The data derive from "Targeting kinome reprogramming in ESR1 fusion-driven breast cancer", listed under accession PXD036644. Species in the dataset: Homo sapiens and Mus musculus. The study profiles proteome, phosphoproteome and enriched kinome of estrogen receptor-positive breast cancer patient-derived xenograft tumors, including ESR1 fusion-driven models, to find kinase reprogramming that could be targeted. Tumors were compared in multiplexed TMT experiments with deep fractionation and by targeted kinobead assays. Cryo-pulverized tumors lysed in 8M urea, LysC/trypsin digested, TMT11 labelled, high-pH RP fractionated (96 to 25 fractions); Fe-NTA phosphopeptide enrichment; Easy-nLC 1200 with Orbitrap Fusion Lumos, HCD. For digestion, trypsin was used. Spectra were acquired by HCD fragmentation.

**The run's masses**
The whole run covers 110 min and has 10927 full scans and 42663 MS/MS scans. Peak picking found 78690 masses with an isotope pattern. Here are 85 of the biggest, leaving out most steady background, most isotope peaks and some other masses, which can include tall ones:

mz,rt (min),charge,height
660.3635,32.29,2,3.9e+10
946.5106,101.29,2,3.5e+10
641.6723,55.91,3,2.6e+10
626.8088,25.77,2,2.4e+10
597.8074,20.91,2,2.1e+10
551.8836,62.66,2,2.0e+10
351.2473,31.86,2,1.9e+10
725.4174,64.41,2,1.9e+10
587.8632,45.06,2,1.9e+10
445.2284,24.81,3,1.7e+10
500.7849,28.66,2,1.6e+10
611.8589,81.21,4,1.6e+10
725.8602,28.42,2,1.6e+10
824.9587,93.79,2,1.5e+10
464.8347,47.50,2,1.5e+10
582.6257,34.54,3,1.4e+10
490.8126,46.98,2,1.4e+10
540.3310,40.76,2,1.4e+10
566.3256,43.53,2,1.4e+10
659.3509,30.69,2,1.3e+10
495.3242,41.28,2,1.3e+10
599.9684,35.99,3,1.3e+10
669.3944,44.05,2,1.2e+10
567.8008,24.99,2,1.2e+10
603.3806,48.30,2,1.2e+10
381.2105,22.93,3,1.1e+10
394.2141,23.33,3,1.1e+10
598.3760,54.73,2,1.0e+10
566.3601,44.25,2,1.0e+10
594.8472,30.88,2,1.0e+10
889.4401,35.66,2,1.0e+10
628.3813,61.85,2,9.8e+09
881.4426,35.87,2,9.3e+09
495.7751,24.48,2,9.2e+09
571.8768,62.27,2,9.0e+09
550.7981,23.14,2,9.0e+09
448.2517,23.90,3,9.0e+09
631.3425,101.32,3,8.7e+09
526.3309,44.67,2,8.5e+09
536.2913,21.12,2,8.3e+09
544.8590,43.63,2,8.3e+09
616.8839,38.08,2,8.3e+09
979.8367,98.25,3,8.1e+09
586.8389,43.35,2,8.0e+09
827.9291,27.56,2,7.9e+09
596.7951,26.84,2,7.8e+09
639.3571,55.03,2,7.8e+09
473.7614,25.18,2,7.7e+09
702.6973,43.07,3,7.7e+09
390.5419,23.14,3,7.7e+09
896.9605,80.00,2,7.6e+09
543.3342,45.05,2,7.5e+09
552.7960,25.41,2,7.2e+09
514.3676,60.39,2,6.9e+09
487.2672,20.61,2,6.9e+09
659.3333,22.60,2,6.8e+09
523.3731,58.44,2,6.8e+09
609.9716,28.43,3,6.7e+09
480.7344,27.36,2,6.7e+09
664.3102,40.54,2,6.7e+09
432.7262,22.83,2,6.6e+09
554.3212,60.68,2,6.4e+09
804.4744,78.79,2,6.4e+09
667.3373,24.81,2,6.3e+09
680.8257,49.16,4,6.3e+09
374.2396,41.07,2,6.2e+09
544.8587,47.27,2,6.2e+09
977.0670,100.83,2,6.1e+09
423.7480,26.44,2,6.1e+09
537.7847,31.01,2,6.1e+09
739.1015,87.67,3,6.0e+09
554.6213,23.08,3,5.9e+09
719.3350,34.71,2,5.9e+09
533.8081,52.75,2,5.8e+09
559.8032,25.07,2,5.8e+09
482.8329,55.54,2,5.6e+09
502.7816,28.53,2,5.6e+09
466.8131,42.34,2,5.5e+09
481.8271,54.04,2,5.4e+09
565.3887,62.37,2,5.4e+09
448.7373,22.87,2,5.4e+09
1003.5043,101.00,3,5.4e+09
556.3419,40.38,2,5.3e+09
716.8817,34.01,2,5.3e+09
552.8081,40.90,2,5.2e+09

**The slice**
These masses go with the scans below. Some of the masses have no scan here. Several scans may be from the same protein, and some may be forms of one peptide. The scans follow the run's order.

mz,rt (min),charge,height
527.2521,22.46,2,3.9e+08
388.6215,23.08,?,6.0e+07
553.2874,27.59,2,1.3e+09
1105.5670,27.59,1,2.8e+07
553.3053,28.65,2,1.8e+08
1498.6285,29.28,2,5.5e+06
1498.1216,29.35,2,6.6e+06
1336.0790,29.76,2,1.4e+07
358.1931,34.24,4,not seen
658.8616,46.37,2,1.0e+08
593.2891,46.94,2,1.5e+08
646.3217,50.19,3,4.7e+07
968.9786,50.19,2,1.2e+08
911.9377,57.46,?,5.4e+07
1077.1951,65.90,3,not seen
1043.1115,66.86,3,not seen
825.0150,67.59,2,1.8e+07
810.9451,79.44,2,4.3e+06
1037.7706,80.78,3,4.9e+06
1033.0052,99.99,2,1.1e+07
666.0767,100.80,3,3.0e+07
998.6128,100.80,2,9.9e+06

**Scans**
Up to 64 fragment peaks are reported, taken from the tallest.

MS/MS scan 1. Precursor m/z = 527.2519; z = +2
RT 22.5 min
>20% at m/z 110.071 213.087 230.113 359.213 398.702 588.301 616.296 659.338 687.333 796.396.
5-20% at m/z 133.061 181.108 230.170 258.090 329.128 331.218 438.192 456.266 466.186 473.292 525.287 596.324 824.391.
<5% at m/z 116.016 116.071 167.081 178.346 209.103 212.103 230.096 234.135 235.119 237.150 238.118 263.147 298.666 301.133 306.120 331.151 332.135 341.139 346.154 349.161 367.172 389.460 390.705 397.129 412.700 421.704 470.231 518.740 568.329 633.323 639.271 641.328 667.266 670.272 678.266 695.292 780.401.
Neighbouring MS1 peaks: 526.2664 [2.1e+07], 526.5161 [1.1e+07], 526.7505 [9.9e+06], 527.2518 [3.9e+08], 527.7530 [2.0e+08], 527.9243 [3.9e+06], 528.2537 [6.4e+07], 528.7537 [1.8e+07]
Matched peaks:
133.061  y1 +N
230.113  y2 +P
367.172  y3 +H
695.292  y6 +PC[Carbamidomethyl]A
359.213  b1 +[TMT6plex]-E
456.266  b2 +P
616.296  b3 +C[Carbamidomethyl]
687.333  b4 +A
824.391  b5 +H
412.700  b5^2+
212.103  y2-H2O
213.087  y2-NH3
349.161  y3-H2O
678.266  y6-NH3
331.218  a1
588.301  a3
659.338  a4
796.396  a5
518.740  p-NH3^2+
181.108  int(AH-CO)
209.103  int(AH)
230.096  int(PC[Carbamidomethyl]-CO)
235.119  int(HP)
258.090  int(PC[Carbamidomethyl])
329.128  int(PC[Carbamidomethyl]A)
466.186  int(PC[Carbamidomethyl]AH)
110.071  imm H
230.170  cleaved tag
Possible identities:
#1 [TMT6plex]-EPC[Carbamidomethyl]AHPN (98%)

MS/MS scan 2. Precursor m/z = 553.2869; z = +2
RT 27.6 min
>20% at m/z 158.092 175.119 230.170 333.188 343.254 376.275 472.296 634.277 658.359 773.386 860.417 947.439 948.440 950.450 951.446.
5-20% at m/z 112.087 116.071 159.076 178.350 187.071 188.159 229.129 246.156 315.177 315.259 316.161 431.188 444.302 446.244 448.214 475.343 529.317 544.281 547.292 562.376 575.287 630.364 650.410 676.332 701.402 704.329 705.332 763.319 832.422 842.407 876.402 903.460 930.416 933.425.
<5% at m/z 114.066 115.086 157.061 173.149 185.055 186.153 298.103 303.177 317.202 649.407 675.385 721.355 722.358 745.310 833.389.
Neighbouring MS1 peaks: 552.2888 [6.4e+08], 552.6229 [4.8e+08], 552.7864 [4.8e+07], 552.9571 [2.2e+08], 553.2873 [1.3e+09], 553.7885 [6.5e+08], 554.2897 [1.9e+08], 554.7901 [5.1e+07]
Matched peaks:
175.119  y1 +R
246.156  y2 +A
333.188  y3 +S
448.214  y4 +D
634.277  y6 +GE
763.319  y7 +E
343.254  b1 +[TMT6plex]-L
472.296  b2 +E
529.317  b3 +G
658.359  b4 +E
773.386  b5 +D
860.417  b6 +S
158.092  y1-NH3
229.129  y2-NH3
315.177  y3-H2O
316.161  y3-NH3
431.188  y4-NH3
745.310  y7-H2O
842.407  b6-H2O
315.259  a1
444.302  a2
630.364  a4
832.422  a6
544.281  p-H2O^2+
159.076  int(SA)
187.071  int(EG)
112.087  imm R-NH3
230.170  cleaved tag
Possible identities:
#1 [TMT6plex]-LEGEDSAR (99%)

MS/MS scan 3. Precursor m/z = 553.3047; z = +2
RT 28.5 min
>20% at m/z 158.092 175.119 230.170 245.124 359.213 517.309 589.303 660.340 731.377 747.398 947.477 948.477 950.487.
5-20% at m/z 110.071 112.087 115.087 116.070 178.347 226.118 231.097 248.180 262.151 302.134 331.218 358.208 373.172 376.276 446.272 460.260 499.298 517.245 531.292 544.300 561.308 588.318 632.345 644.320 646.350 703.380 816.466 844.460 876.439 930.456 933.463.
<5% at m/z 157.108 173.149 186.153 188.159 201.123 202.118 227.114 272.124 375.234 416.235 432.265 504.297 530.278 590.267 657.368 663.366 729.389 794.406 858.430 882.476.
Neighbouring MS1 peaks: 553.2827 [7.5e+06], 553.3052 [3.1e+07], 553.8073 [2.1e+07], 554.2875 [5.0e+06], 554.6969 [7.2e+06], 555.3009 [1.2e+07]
Matched peaks:
175.119  y1 +R
262.151  y2 +S
375.234  y3 +L
446.272  y4 +A
517.309  y5 +A
646.350  y6 +E
747.398  y7 +T
359.213  b1 +[TMT6plex]-E
460.260  b2 +T
589.303  b3 +E
660.340  b4 +A
731.377  b5 +A
844.460  b6 +L
157.108  y1-H2O
158.092  y1-NH3
245.124  y2-NH3
358.208  y3-NH3
499.298  y5-H2O
729.389  y7-H2O
331.218  a1
432.265  a2
561.308  a3
632.345  a4
703.380  a5
816.466  a6
544.300  p-H2O^2+
201.123  int(LS)
231.097  int(TE)
272.124  int(EAA)
302.134  int(TEA)
373.172  int(TEAA)
112.087  imm R-NH3
230.170  cleaved tag
Possible identities:
#1 [TMT6plex]-ETEAALSR (99%)

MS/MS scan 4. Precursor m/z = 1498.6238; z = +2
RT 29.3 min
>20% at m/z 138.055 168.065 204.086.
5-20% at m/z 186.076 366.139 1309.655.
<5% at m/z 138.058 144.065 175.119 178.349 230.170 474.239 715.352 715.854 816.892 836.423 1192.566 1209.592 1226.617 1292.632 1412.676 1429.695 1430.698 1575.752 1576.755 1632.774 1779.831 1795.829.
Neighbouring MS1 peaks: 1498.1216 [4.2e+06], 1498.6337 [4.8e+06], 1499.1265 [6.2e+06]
Matched peaks:
175.119  y1 +R
474.239  b2 +[TMT6plex]-ED
138.055  HexNAc fragment
144.065  HexNAc fragment
168.065  HexNAc-2H2O
186.076  HexNAc-H2O
204.086  HexNAc
366.139  HexHexNAc
715.352  Y1^2+
816.892  Y2^2+
1226.617  Y0
1429.695  Y1
1575.752  Y1+Fuc
1632.774  Y2
230.170  cleaved tag
715.854  Y1^2+ iso1
1430.698  Y1 iso1
1576.755  Y1+Fuc iso1
Possible identities:
#1 [TMT6plex]-EDYNSTLR with an N-glycan of about 1769 Da, composition not settled, taking the precursor as the M+1 isotope peak (90%)

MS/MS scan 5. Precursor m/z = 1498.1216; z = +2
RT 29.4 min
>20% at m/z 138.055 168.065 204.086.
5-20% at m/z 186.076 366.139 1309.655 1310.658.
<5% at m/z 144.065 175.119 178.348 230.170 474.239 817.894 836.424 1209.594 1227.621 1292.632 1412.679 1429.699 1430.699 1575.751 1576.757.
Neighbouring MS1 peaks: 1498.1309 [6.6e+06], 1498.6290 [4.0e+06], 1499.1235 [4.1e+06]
Matched peaks:
175.119  y1 +R
474.239  b2 +[TMT6plex]-ED
138.055  HexNAc fragment
144.065  HexNAc fragment
168.065  HexNAc-2H2O
186.076  HexNAc-H2O
204.086  HexNAc
366.139  HexHexNAc
1429.699  Y1
1575.751  Y1+Fuc
230.170  cleaved tag
Possible identities:
#1 [TMT6plex]-EDYNSTLR plus an N-glycan near 1769 Da; its composition is open (90%)

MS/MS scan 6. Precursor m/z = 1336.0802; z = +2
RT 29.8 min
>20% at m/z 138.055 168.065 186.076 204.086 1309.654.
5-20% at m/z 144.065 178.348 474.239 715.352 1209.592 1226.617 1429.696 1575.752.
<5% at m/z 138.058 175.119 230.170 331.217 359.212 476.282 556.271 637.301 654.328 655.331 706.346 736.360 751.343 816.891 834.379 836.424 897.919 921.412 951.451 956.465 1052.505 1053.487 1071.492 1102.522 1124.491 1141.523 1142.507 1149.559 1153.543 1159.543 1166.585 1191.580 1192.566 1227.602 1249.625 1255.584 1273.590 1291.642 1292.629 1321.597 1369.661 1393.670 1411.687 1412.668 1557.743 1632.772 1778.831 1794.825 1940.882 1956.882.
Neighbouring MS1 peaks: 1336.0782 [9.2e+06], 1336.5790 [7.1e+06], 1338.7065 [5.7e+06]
Matched peaks:
175.119  y1 +R
476.282  y4 +STL
359.212  b1 +[TMT6plex]-E
474.239  b2 +D
637.301  b3 +Y
751.343  b4 +N
1052.505  b7 +STL
736.360  y6-NH3
921.412  b6-H2O
331.217  a1
138.055  HexNAc fragment
144.065  HexNAc fragment
168.065  HexNAc-2H2O
186.076  HexNAc-H2O
204.086  HexNAc
715.352  Y1^2+
816.891  Y2^2+
897.919  Y3^2+
1226.617  Y0
1429.696  Y1
1575.752  Y1+Fuc
1632.772  Y2
1778.831  Y2+Fuc
1794.825  Y3
1956.882  Y4
230.170  cleaved tag
Possible identities:
#1 [TMT6plex]-EDYN[Glycan:HexNAc4Hex3Fuc1]STLR (90%)

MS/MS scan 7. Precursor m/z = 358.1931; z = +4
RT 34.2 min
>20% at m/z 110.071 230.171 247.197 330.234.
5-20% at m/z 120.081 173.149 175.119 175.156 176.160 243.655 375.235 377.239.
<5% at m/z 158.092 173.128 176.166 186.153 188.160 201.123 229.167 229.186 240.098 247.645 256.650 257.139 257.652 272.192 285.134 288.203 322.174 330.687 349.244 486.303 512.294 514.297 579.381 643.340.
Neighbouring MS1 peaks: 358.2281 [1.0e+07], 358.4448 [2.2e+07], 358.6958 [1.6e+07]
Matched peaks:
175.119  y1 +R
288.203  y2 +L
375.235  y3 +S
512.294  y4 +H
256.650  y4^2+
377.239  b1 +[TMT6plex]-F
514.297  b2 +H
257.652  b2^2+
643.340  b3 +E
322.174  b3^2+
158.092  y1-NH3
247.645  y4-H2O^2+
349.244  a1
486.303  a2
110.071  imm H
120.081  imm F
230.171  cleaved tag
Possible identities:
#1 [TMT6plex]-FHEQFHSLR (99%)

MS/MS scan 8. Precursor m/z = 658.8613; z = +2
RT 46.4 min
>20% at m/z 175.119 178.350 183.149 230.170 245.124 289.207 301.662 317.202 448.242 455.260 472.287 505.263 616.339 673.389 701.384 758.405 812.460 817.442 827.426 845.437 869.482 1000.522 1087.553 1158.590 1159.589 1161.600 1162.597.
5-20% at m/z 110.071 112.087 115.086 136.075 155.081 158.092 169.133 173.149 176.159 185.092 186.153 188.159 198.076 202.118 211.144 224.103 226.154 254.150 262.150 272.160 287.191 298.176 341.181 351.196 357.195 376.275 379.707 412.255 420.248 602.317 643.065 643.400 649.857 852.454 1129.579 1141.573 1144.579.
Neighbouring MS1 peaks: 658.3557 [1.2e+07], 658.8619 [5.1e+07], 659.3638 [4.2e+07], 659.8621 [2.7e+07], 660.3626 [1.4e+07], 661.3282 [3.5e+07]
Matched peaks:
175.119  y1 +R
262.150  y2 +S
472.287  y4 +PL
616.339  y6 +GS
812.460  y8 +PV
869.482  y9 +G
1000.522  y10 +M
317.202  b1 +[TMT6plex]-S
448.242  b2 +M
505.263  b3 +G
602.317  b4 +P
701.384  b5 +V
758.405  b6 +G
845.437  b7 +S
158.092  y1-NH3
245.124  y2-NH3
455.260  y4-NH3
852.454  y9-NH3
827.426  b7-H2O
289.207  a1
420.248  a2
673.389  a5
817.442  a7
649.857  p-H2O^2+
155.081  int(GP)
183.149  int(PL-CO)
185.092  int(SP)
211.144  int(PL)
254.150  int(GPV)
298.176  int(SPL)
341.181  int(PVGS)
112.087  imm R-NH3
230.170  cleaved tag
Possible identities:
#1 [TMT6plex]-SMGPVGSPLSR (99%)

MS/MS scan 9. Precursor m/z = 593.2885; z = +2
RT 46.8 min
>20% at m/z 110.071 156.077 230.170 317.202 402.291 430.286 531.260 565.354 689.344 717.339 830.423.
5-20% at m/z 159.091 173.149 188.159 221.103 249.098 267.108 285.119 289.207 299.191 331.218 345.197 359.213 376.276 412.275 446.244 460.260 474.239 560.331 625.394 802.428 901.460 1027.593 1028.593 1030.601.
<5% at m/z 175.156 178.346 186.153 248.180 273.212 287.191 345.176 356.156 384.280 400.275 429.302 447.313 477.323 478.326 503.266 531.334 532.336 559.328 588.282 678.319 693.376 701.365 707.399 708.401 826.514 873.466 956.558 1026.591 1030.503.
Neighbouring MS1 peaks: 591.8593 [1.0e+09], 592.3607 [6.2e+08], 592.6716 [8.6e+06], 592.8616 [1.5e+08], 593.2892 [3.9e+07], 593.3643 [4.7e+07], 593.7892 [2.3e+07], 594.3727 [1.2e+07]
Matched peaks:
156.077  y1 +H
285.119  y2 +E
356.156  y3 +A
345.197  b1 +[TMT6plex]-D
474.239  b2 +E
531.260  b3 +G
717.339  b4 +W
830.423  b5 +L
901.460  b6 +A
1030.503  b7 +E
267.108  y2-H2O
317.202  a1
446.244  a2
503.266  a3
689.344  a4
802.428  a5
873.466  a6
110.071  imm H
159.091  imm W
230.170  cleaved tag
Possible identities:
#1 [TMT6plex]-DEGWLAEH (99%)

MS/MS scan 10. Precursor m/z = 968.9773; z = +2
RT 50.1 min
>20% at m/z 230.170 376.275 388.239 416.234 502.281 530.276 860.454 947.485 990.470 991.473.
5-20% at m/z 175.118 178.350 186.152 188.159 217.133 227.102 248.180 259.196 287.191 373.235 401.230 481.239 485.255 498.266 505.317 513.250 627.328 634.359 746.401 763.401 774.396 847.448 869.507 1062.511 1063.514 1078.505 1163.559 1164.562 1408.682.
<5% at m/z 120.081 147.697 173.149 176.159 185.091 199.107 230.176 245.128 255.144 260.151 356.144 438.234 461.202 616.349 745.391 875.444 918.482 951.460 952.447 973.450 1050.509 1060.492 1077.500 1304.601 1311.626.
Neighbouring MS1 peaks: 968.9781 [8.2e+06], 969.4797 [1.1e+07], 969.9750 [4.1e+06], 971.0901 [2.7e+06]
Matched peaks:
376.275  y1 +K[TMT6plex]
505.317  y2 +E
634.359  y3 +E
763.401  y4 +E
860.454  y5 +P
947.485  y6 +S
1062.511  y7 +D
1163.559  y8 +T
287.191  b1 +[TMT6plex]-G
416.234  b2 +E
530.276  b3 +N
627.328  b4 +P
774.396  b5 +F
875.444  b6 +T
990.470  b7 +D
1077.500  b8 +S
616.349  y3-H2O
745.391  y4-H2O
513.250  b3-NH3
973.450  b7-NH3
259.196  a1
388.239  a2
502.281  a3
746.401  a5
847.448  a6
185.091  int(SP)
199.107  int(PE-CO)
217.133  int(PF-CO)
227.102  int(PE)
245.128  int(PF)
356.144  int(PEE)
461.202  int(PFTD)
120.081  imm F
230.170  cleaved tag
991.473  b7 iso1
1063.514  y7 iso1
1164.562  y8 iso1
Possible identities:
#1 [TMT6plex]-GENPFTDSPEEEK[TMT6plex] (99%)

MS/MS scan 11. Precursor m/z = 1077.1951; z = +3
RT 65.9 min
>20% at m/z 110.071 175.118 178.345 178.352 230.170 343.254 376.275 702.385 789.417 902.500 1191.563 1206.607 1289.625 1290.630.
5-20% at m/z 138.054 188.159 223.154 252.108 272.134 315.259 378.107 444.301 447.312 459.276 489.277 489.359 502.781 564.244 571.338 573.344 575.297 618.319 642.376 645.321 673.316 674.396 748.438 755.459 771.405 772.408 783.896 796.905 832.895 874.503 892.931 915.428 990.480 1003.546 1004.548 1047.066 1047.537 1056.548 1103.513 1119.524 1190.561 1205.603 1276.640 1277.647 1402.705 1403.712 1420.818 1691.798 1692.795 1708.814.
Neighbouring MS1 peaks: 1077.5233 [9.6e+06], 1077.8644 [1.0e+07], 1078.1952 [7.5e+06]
Matched peaks:
175.118  y1 +R
489.277  y4 +SLN
618.319  y5 +E
990.480  y9
1119.524  y10 +E
1190.561  y11 +A
1289.625  y12 +V
645.321  y12^2+
1402.705  y13 +I
343.254  b1 +[TMT6plex]-L
444.301  b2 +T
573.344  b3 +E
702.385  b4 +E
789.417  b5 +S
902.500  b6 +L
1003.546  b7 +T
1205.603  b9 +SD
1276.640  b10 +A
272.134  y2-NH3
771.405  b5-H2O
315.259  a1
874.503  a6
110.071  imm H
230.170  cleaved tag
1277.647  b10 iso1
1290.630  y12 iso1
Possible identities:
#1 [TMT6plex]-LTEESLTSDAANDNHIVAEGVSEESLNR (99%)

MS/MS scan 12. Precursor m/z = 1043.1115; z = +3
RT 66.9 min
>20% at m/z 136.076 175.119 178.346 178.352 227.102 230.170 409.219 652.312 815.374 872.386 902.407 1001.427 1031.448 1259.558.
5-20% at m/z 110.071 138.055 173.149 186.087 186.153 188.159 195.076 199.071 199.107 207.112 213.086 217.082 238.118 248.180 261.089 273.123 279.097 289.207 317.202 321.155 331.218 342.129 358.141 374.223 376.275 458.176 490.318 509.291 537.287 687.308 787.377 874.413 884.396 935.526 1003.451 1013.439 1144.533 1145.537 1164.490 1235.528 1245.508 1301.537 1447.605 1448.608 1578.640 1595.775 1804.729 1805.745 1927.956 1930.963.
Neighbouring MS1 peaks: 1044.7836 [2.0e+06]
Matched peaks:
175.119  y1 +R
409.219  y3 +AY
687.308  y5 +YD
872.386  y7 +GQ
1001.427  y8 +E
1164.490  y9 +Y
1235.528  y10 +A
317.202  b1 +[TMT6plex]-S
374.223  b2 +G
537.287  b3 +Y
652.312  b4 +D
815.374  b5 +Y
902.407  b6 +S
1031.448  b7 +E
1144.533  b8 +L
1259.558  b9 +D
321.155  y2-NH3
1447.605  y12-CH4SO
1578.640  y13-CH4SO
884.396  b6-H2O
1013.439  b7-H2O
289.207  a1
509.291  a3
787.377  a5
874.413  a6
1003.451  a7
186.087  int(GQ)
199.071  int(SE-H2O)
199.107  int(PE-CO)
213.086  int(DP)
217.082  int(SE)
227.102  int(PE)
261.089  int(EM)
279.097  int(YD)
342.129  int(DPE)
358.141  int(PEM)
136.076  imm Y
230.170  cleaved tag
1145.537  b8 iso1
1448.608  y12-CH4SO iso1
Possible identities:
#1 [TMT6plex]-SGYDYSELDPEMEM[Oxidation]AYEGQYDAYR (60%)
#2 [TMT6plex]-SGYDYSELDPEM[Oxidation]EMAYEGQYDAYR (30%)
The site of the modification is ambiguous.

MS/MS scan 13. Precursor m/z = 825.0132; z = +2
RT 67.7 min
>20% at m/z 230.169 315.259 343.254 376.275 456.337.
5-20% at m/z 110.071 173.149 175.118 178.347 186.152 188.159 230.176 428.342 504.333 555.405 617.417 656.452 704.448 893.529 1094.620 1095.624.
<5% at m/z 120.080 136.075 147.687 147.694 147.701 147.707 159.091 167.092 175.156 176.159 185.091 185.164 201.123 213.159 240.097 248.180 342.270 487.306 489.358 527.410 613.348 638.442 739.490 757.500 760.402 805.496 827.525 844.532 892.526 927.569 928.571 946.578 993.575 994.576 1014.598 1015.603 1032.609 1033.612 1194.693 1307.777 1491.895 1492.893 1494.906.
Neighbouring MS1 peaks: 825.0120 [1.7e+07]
Matched peaks:
376.275  y1 +K[TMT6plex]
504.333  y2 +Q
617.417  y3 +L
704.448  y4 +S
805.496  y5 +T
892.526  y6 +S
993.575  y7 +T
1094.620  y8 +T
343.254  b1 +[TMT6plex]-L
456.337  b2 +L
555.405  b3 +V
656.452  b4 +T
757.500  b5 +T
844.532  b6 +S
1032.609  b8 +TS
487.306  y2-NH3
638.442  b4-H2O
739.490  b5-H2O
927.569  b7-H2O
1014.598  b8-H2O
315.259  a1
428.342  a2
527.410  a3
185.164  int(LV-CO)
201.123  int(VT)
213.159  int(LV)
230.169  cleaved tag
893.529  y6 iso1
994.576  y7 iso1
Possible identities:
#1 [TMT6plex]-LLVTTSTSLQK[TMT6plex] (99%)

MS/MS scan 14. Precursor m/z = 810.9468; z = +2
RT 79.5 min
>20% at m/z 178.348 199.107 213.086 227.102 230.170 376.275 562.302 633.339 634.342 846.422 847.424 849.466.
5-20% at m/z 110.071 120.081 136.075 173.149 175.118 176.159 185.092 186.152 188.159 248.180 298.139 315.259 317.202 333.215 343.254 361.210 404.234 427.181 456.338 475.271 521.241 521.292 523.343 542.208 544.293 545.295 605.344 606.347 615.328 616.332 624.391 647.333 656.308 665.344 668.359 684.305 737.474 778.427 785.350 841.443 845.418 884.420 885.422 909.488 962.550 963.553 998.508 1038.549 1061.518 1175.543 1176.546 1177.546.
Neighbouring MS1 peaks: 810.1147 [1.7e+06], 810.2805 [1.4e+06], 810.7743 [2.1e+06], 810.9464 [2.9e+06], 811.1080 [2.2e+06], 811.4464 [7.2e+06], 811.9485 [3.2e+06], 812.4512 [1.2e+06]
Matched peaks:
376.275  y1 +K[TMT6plex]
523.343  y2 +F
624.391  y3 +T
737.474  y4 +I
361.210  b1 +[TMT6plex]-M
521.241  b2 +C[Carbamidomethyl]
684.305  b3 +Y
785.350  b4 +T
884.420  b5 +V
333.215  a1
656.308  a3
120.081  imm F
136.075  imm Y
230.170  cleaved tag
Possible identities:
#1 [TMT6plex]-MC[Carbamidomethyl]YTVITFK[TMT6plex] (95%)

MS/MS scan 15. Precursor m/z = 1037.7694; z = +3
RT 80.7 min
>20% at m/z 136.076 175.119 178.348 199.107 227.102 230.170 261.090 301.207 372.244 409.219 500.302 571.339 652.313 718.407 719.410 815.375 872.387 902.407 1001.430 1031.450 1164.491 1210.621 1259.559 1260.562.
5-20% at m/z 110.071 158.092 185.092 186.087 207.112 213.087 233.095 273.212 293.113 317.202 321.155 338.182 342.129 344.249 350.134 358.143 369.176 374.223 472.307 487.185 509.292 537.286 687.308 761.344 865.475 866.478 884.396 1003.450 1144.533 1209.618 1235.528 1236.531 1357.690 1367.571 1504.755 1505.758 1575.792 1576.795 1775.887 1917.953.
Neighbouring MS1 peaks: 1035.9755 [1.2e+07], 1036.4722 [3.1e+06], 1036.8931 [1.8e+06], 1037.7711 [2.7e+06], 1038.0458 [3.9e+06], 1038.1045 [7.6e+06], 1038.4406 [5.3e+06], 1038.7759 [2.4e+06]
Matched peaks:
175.119  y1 +R
338.182  y2 +Y
409.219  y3 +A
687.308  y5 +YD
872.387  y7 +GQ
1001.430  y8 +E
1164.491  y9 +Y
1235.528  y10 +A
317.202  b1 +[TMT6plex]-S
374.223  b2 +G
537.286  b3 +Y
652.313  b4 +D
815.375  b5 +Y
902.407  b6 +S
1031.450  b7 +E
1144.533  b8 +L
1259.559  b9 +D
158.092  y1-NH3
321.155  y2-NH3
884.396  b6-H2O
509.292  a3
1003.450  a7
185.092  int(DP-CO)
186.087  int(GQ)
199.107  int(PE-CO)
213.087  int(DP)
227.102  int(PE)
233.095  int(EM-CO)
261.090  int(EM)
293.113  int(YE)
342.129  int(DPE)
350.134  int(YEG)
358.143  int(PEM)
487.185  int(PEME)
136.076  imm Y
230.170  cleaved tag
1236.531  y10 iso1
1260.562  b9 iso1
Possible identities:
#1 [TMT6plex]-SGYDYSELDPEMEMAYEGQYDAYR (99%)

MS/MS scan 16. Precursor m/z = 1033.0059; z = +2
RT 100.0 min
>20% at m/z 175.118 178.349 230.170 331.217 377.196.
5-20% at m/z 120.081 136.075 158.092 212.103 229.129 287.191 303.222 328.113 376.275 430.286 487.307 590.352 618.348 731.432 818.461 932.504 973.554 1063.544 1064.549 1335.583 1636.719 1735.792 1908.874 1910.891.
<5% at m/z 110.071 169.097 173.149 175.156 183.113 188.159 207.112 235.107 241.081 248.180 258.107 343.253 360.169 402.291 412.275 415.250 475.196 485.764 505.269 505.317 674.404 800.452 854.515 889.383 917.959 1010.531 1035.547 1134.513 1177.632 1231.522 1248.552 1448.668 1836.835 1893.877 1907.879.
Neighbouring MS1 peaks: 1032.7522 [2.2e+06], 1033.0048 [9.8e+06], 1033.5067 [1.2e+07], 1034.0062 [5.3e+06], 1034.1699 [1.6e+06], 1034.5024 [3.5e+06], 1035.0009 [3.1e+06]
Matched peaks:
175.118  y1 +R
377.196  y3 +MA
889.383  y7
331.217  b1 +[TMT6plex]-T
430.286  b2 +V
487.307  b3 +G
618.348  b4 +M
731.432  b5 +L
818.461  b6 +S
932.504  b7 +N
1063.544  b8 +M
158.092  y1-NH3
229.129  y2-NH3
360.169  y3-NH3
475.196  y4-NH3
412.275  b2-H2O
800.452  b6-H2O
303.222  a1
402.291  a2
590.352  a4
1035.547  a8
207.112  int(SF-CO)
235.107  int(SF)
120.081  imm F
136.075  imm Y
230.170  cleaved tag
1064.549  b8 iso1
Possible identities:
#1 [TMT6plex]-TVGMLSNMISFYDMAR (90%)

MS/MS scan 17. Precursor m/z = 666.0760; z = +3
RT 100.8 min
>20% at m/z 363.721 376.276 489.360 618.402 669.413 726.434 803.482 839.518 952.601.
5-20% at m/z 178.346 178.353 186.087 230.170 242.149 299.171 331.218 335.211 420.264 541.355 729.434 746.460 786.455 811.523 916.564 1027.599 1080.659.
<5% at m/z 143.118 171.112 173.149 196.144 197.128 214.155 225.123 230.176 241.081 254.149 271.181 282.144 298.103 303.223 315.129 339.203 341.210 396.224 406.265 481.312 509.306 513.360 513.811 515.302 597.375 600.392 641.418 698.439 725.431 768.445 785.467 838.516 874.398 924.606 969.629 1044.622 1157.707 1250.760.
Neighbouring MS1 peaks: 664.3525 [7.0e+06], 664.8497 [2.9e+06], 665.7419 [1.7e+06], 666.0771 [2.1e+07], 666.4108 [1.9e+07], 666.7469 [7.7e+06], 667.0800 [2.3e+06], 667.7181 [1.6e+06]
Matched peaks:
376.276  y1 +K[TMT6plex]
489.360  y2 +L
618.402  y3 +E
746.460  y4 +Q
803.482  y5 +G
916.564  y6 +L
1044.622  y7 +Q
1157.707  y8 +L
331.218  b1 +[TMT6plex]-T
541.355  b3 +PL
669.413  b4 +Q
726.434  b5 +G
839.518  b6 +I
952.601  b7 +L
1080.659  b8 +Q
1250.760  b10 +LG
600.392  y3-H2O
729.434  y4-NH3
785.467  y5-H2O
786.455  y5-NH3
1027.599  y7-NH3
513.811  y7-H2O^2+
303.223  a1
513.360  a3
641.418  a4
698.439  a5
811.523  a6
924.606  a7
143.118  int(GI-CO)
171.112  int(GI)
186.087  int(QG)
214.155  int(LQ-CO)
242.149  int(LQ)
299.171  int(LQG)
315.129  int(GQE)
339.203  int(PLQ)
396.224  int(PLQG)
509.306  int(PLQGI)
230.170  cleaved tag
Possible identities:
#1 [TMT6plex]-TPLQGILQLGQELK[TMT6plex] (99%)

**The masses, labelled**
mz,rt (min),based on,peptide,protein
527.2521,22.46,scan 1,[TMT6plex]-EPC[Carbamidomethyl]AHPN,PCK2 (or a close relative)
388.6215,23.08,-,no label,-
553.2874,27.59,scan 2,[TMT6plex]-LEGEDSAR,PCK2
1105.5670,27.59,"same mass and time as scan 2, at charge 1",[TMT6plex]-LEGEDSAR,PCK2
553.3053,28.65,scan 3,[TMT6plex]-ETEAALSR,HIP1R
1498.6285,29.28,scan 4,"[TMT6plex]-EDYNSTLR with an N-glycan of about 1769 Da, composition not settled, taking the precursor as the M+1 isotope peak",Igh (or a close relative)
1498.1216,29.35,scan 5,[TMT6plex]-EDYNSTLR carrying about 1769 Da of N-glycan of unsettled composition,Igh (or a close relative)
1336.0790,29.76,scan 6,[TMT6plex]-EDYN[Glycan:HexNAc4Hex3Fuc1]STLR,Igh (or a close relative)
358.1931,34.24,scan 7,[TMT6plex]-FHEQFHSLR,HIP1R
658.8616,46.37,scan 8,[TMT6plex]-SMGPVGSPLSR,PCK2
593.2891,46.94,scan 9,[TMT6plex]-DEGWLAEH,PCK2
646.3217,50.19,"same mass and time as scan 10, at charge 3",[TMT6plex]-GENPFTDSPEEEK[TMT6plex],AKAP8L
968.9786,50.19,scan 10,[TMT6plex]-GENPFTDSPEEEK[TMT6plex],AKAP8L
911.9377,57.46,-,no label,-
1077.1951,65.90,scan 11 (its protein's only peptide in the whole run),[TMT6plex]-LTEESLTSDAANDNHIVAEGVSEESLNR,TTC39C (rests on one peptide)
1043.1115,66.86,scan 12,[TMT6plex]-SGYDYSELDPEMEM[Oxidation]AYEGQYDAYR (site uncertain),AKAP8L
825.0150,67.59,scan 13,[TMT6plex]-LLVTTSTSLQK[TMT6plex],HIP1R
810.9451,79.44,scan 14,[TMT6plex]-MC[Carbamidomethyl]YTVITFK[TMT6plex],XIAP
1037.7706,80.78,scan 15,[TMT6plex]-SGYDYSELDPEMEMAYEGQYDAYR,AKAP8L
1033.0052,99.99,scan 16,[TMT6plex]-TVGMLSNMISFYDMAR,-
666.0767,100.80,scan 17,[TMT6plex]-TPLQGILQLGQELK[TMT6plex],HIP1R
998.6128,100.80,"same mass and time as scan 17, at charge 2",[TMT6plex]-TPLQGILQLGQELK[TMT6plex],HIP1R

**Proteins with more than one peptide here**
- Scans 1, 2, 8 and 9: 4 peptides of Phosphoenolpyruvate carboxykinase [GTP], mitochondrial (PCK2, Q16822). These scans cover residues 163-173, 275-282, 415-421 and 562-569 of its 640 residues. 1 of the peptides could also come from a close relative.
- Scans 3, 7, 13 and 17: 4 peptides of Huntingtin-interacting protein 1-related protein (HIP1R, O75146). These scans cover residues 253-261, 579-586, 755-768 and 836-846 of its 1068 residues.
- Scans 10, 12 and 15: 2 peptides of A-kinase anchor protein 8-like (AKAP8L, Q9ULX6). These scans cover residues 142-165 and 545-557 of its 646 residues.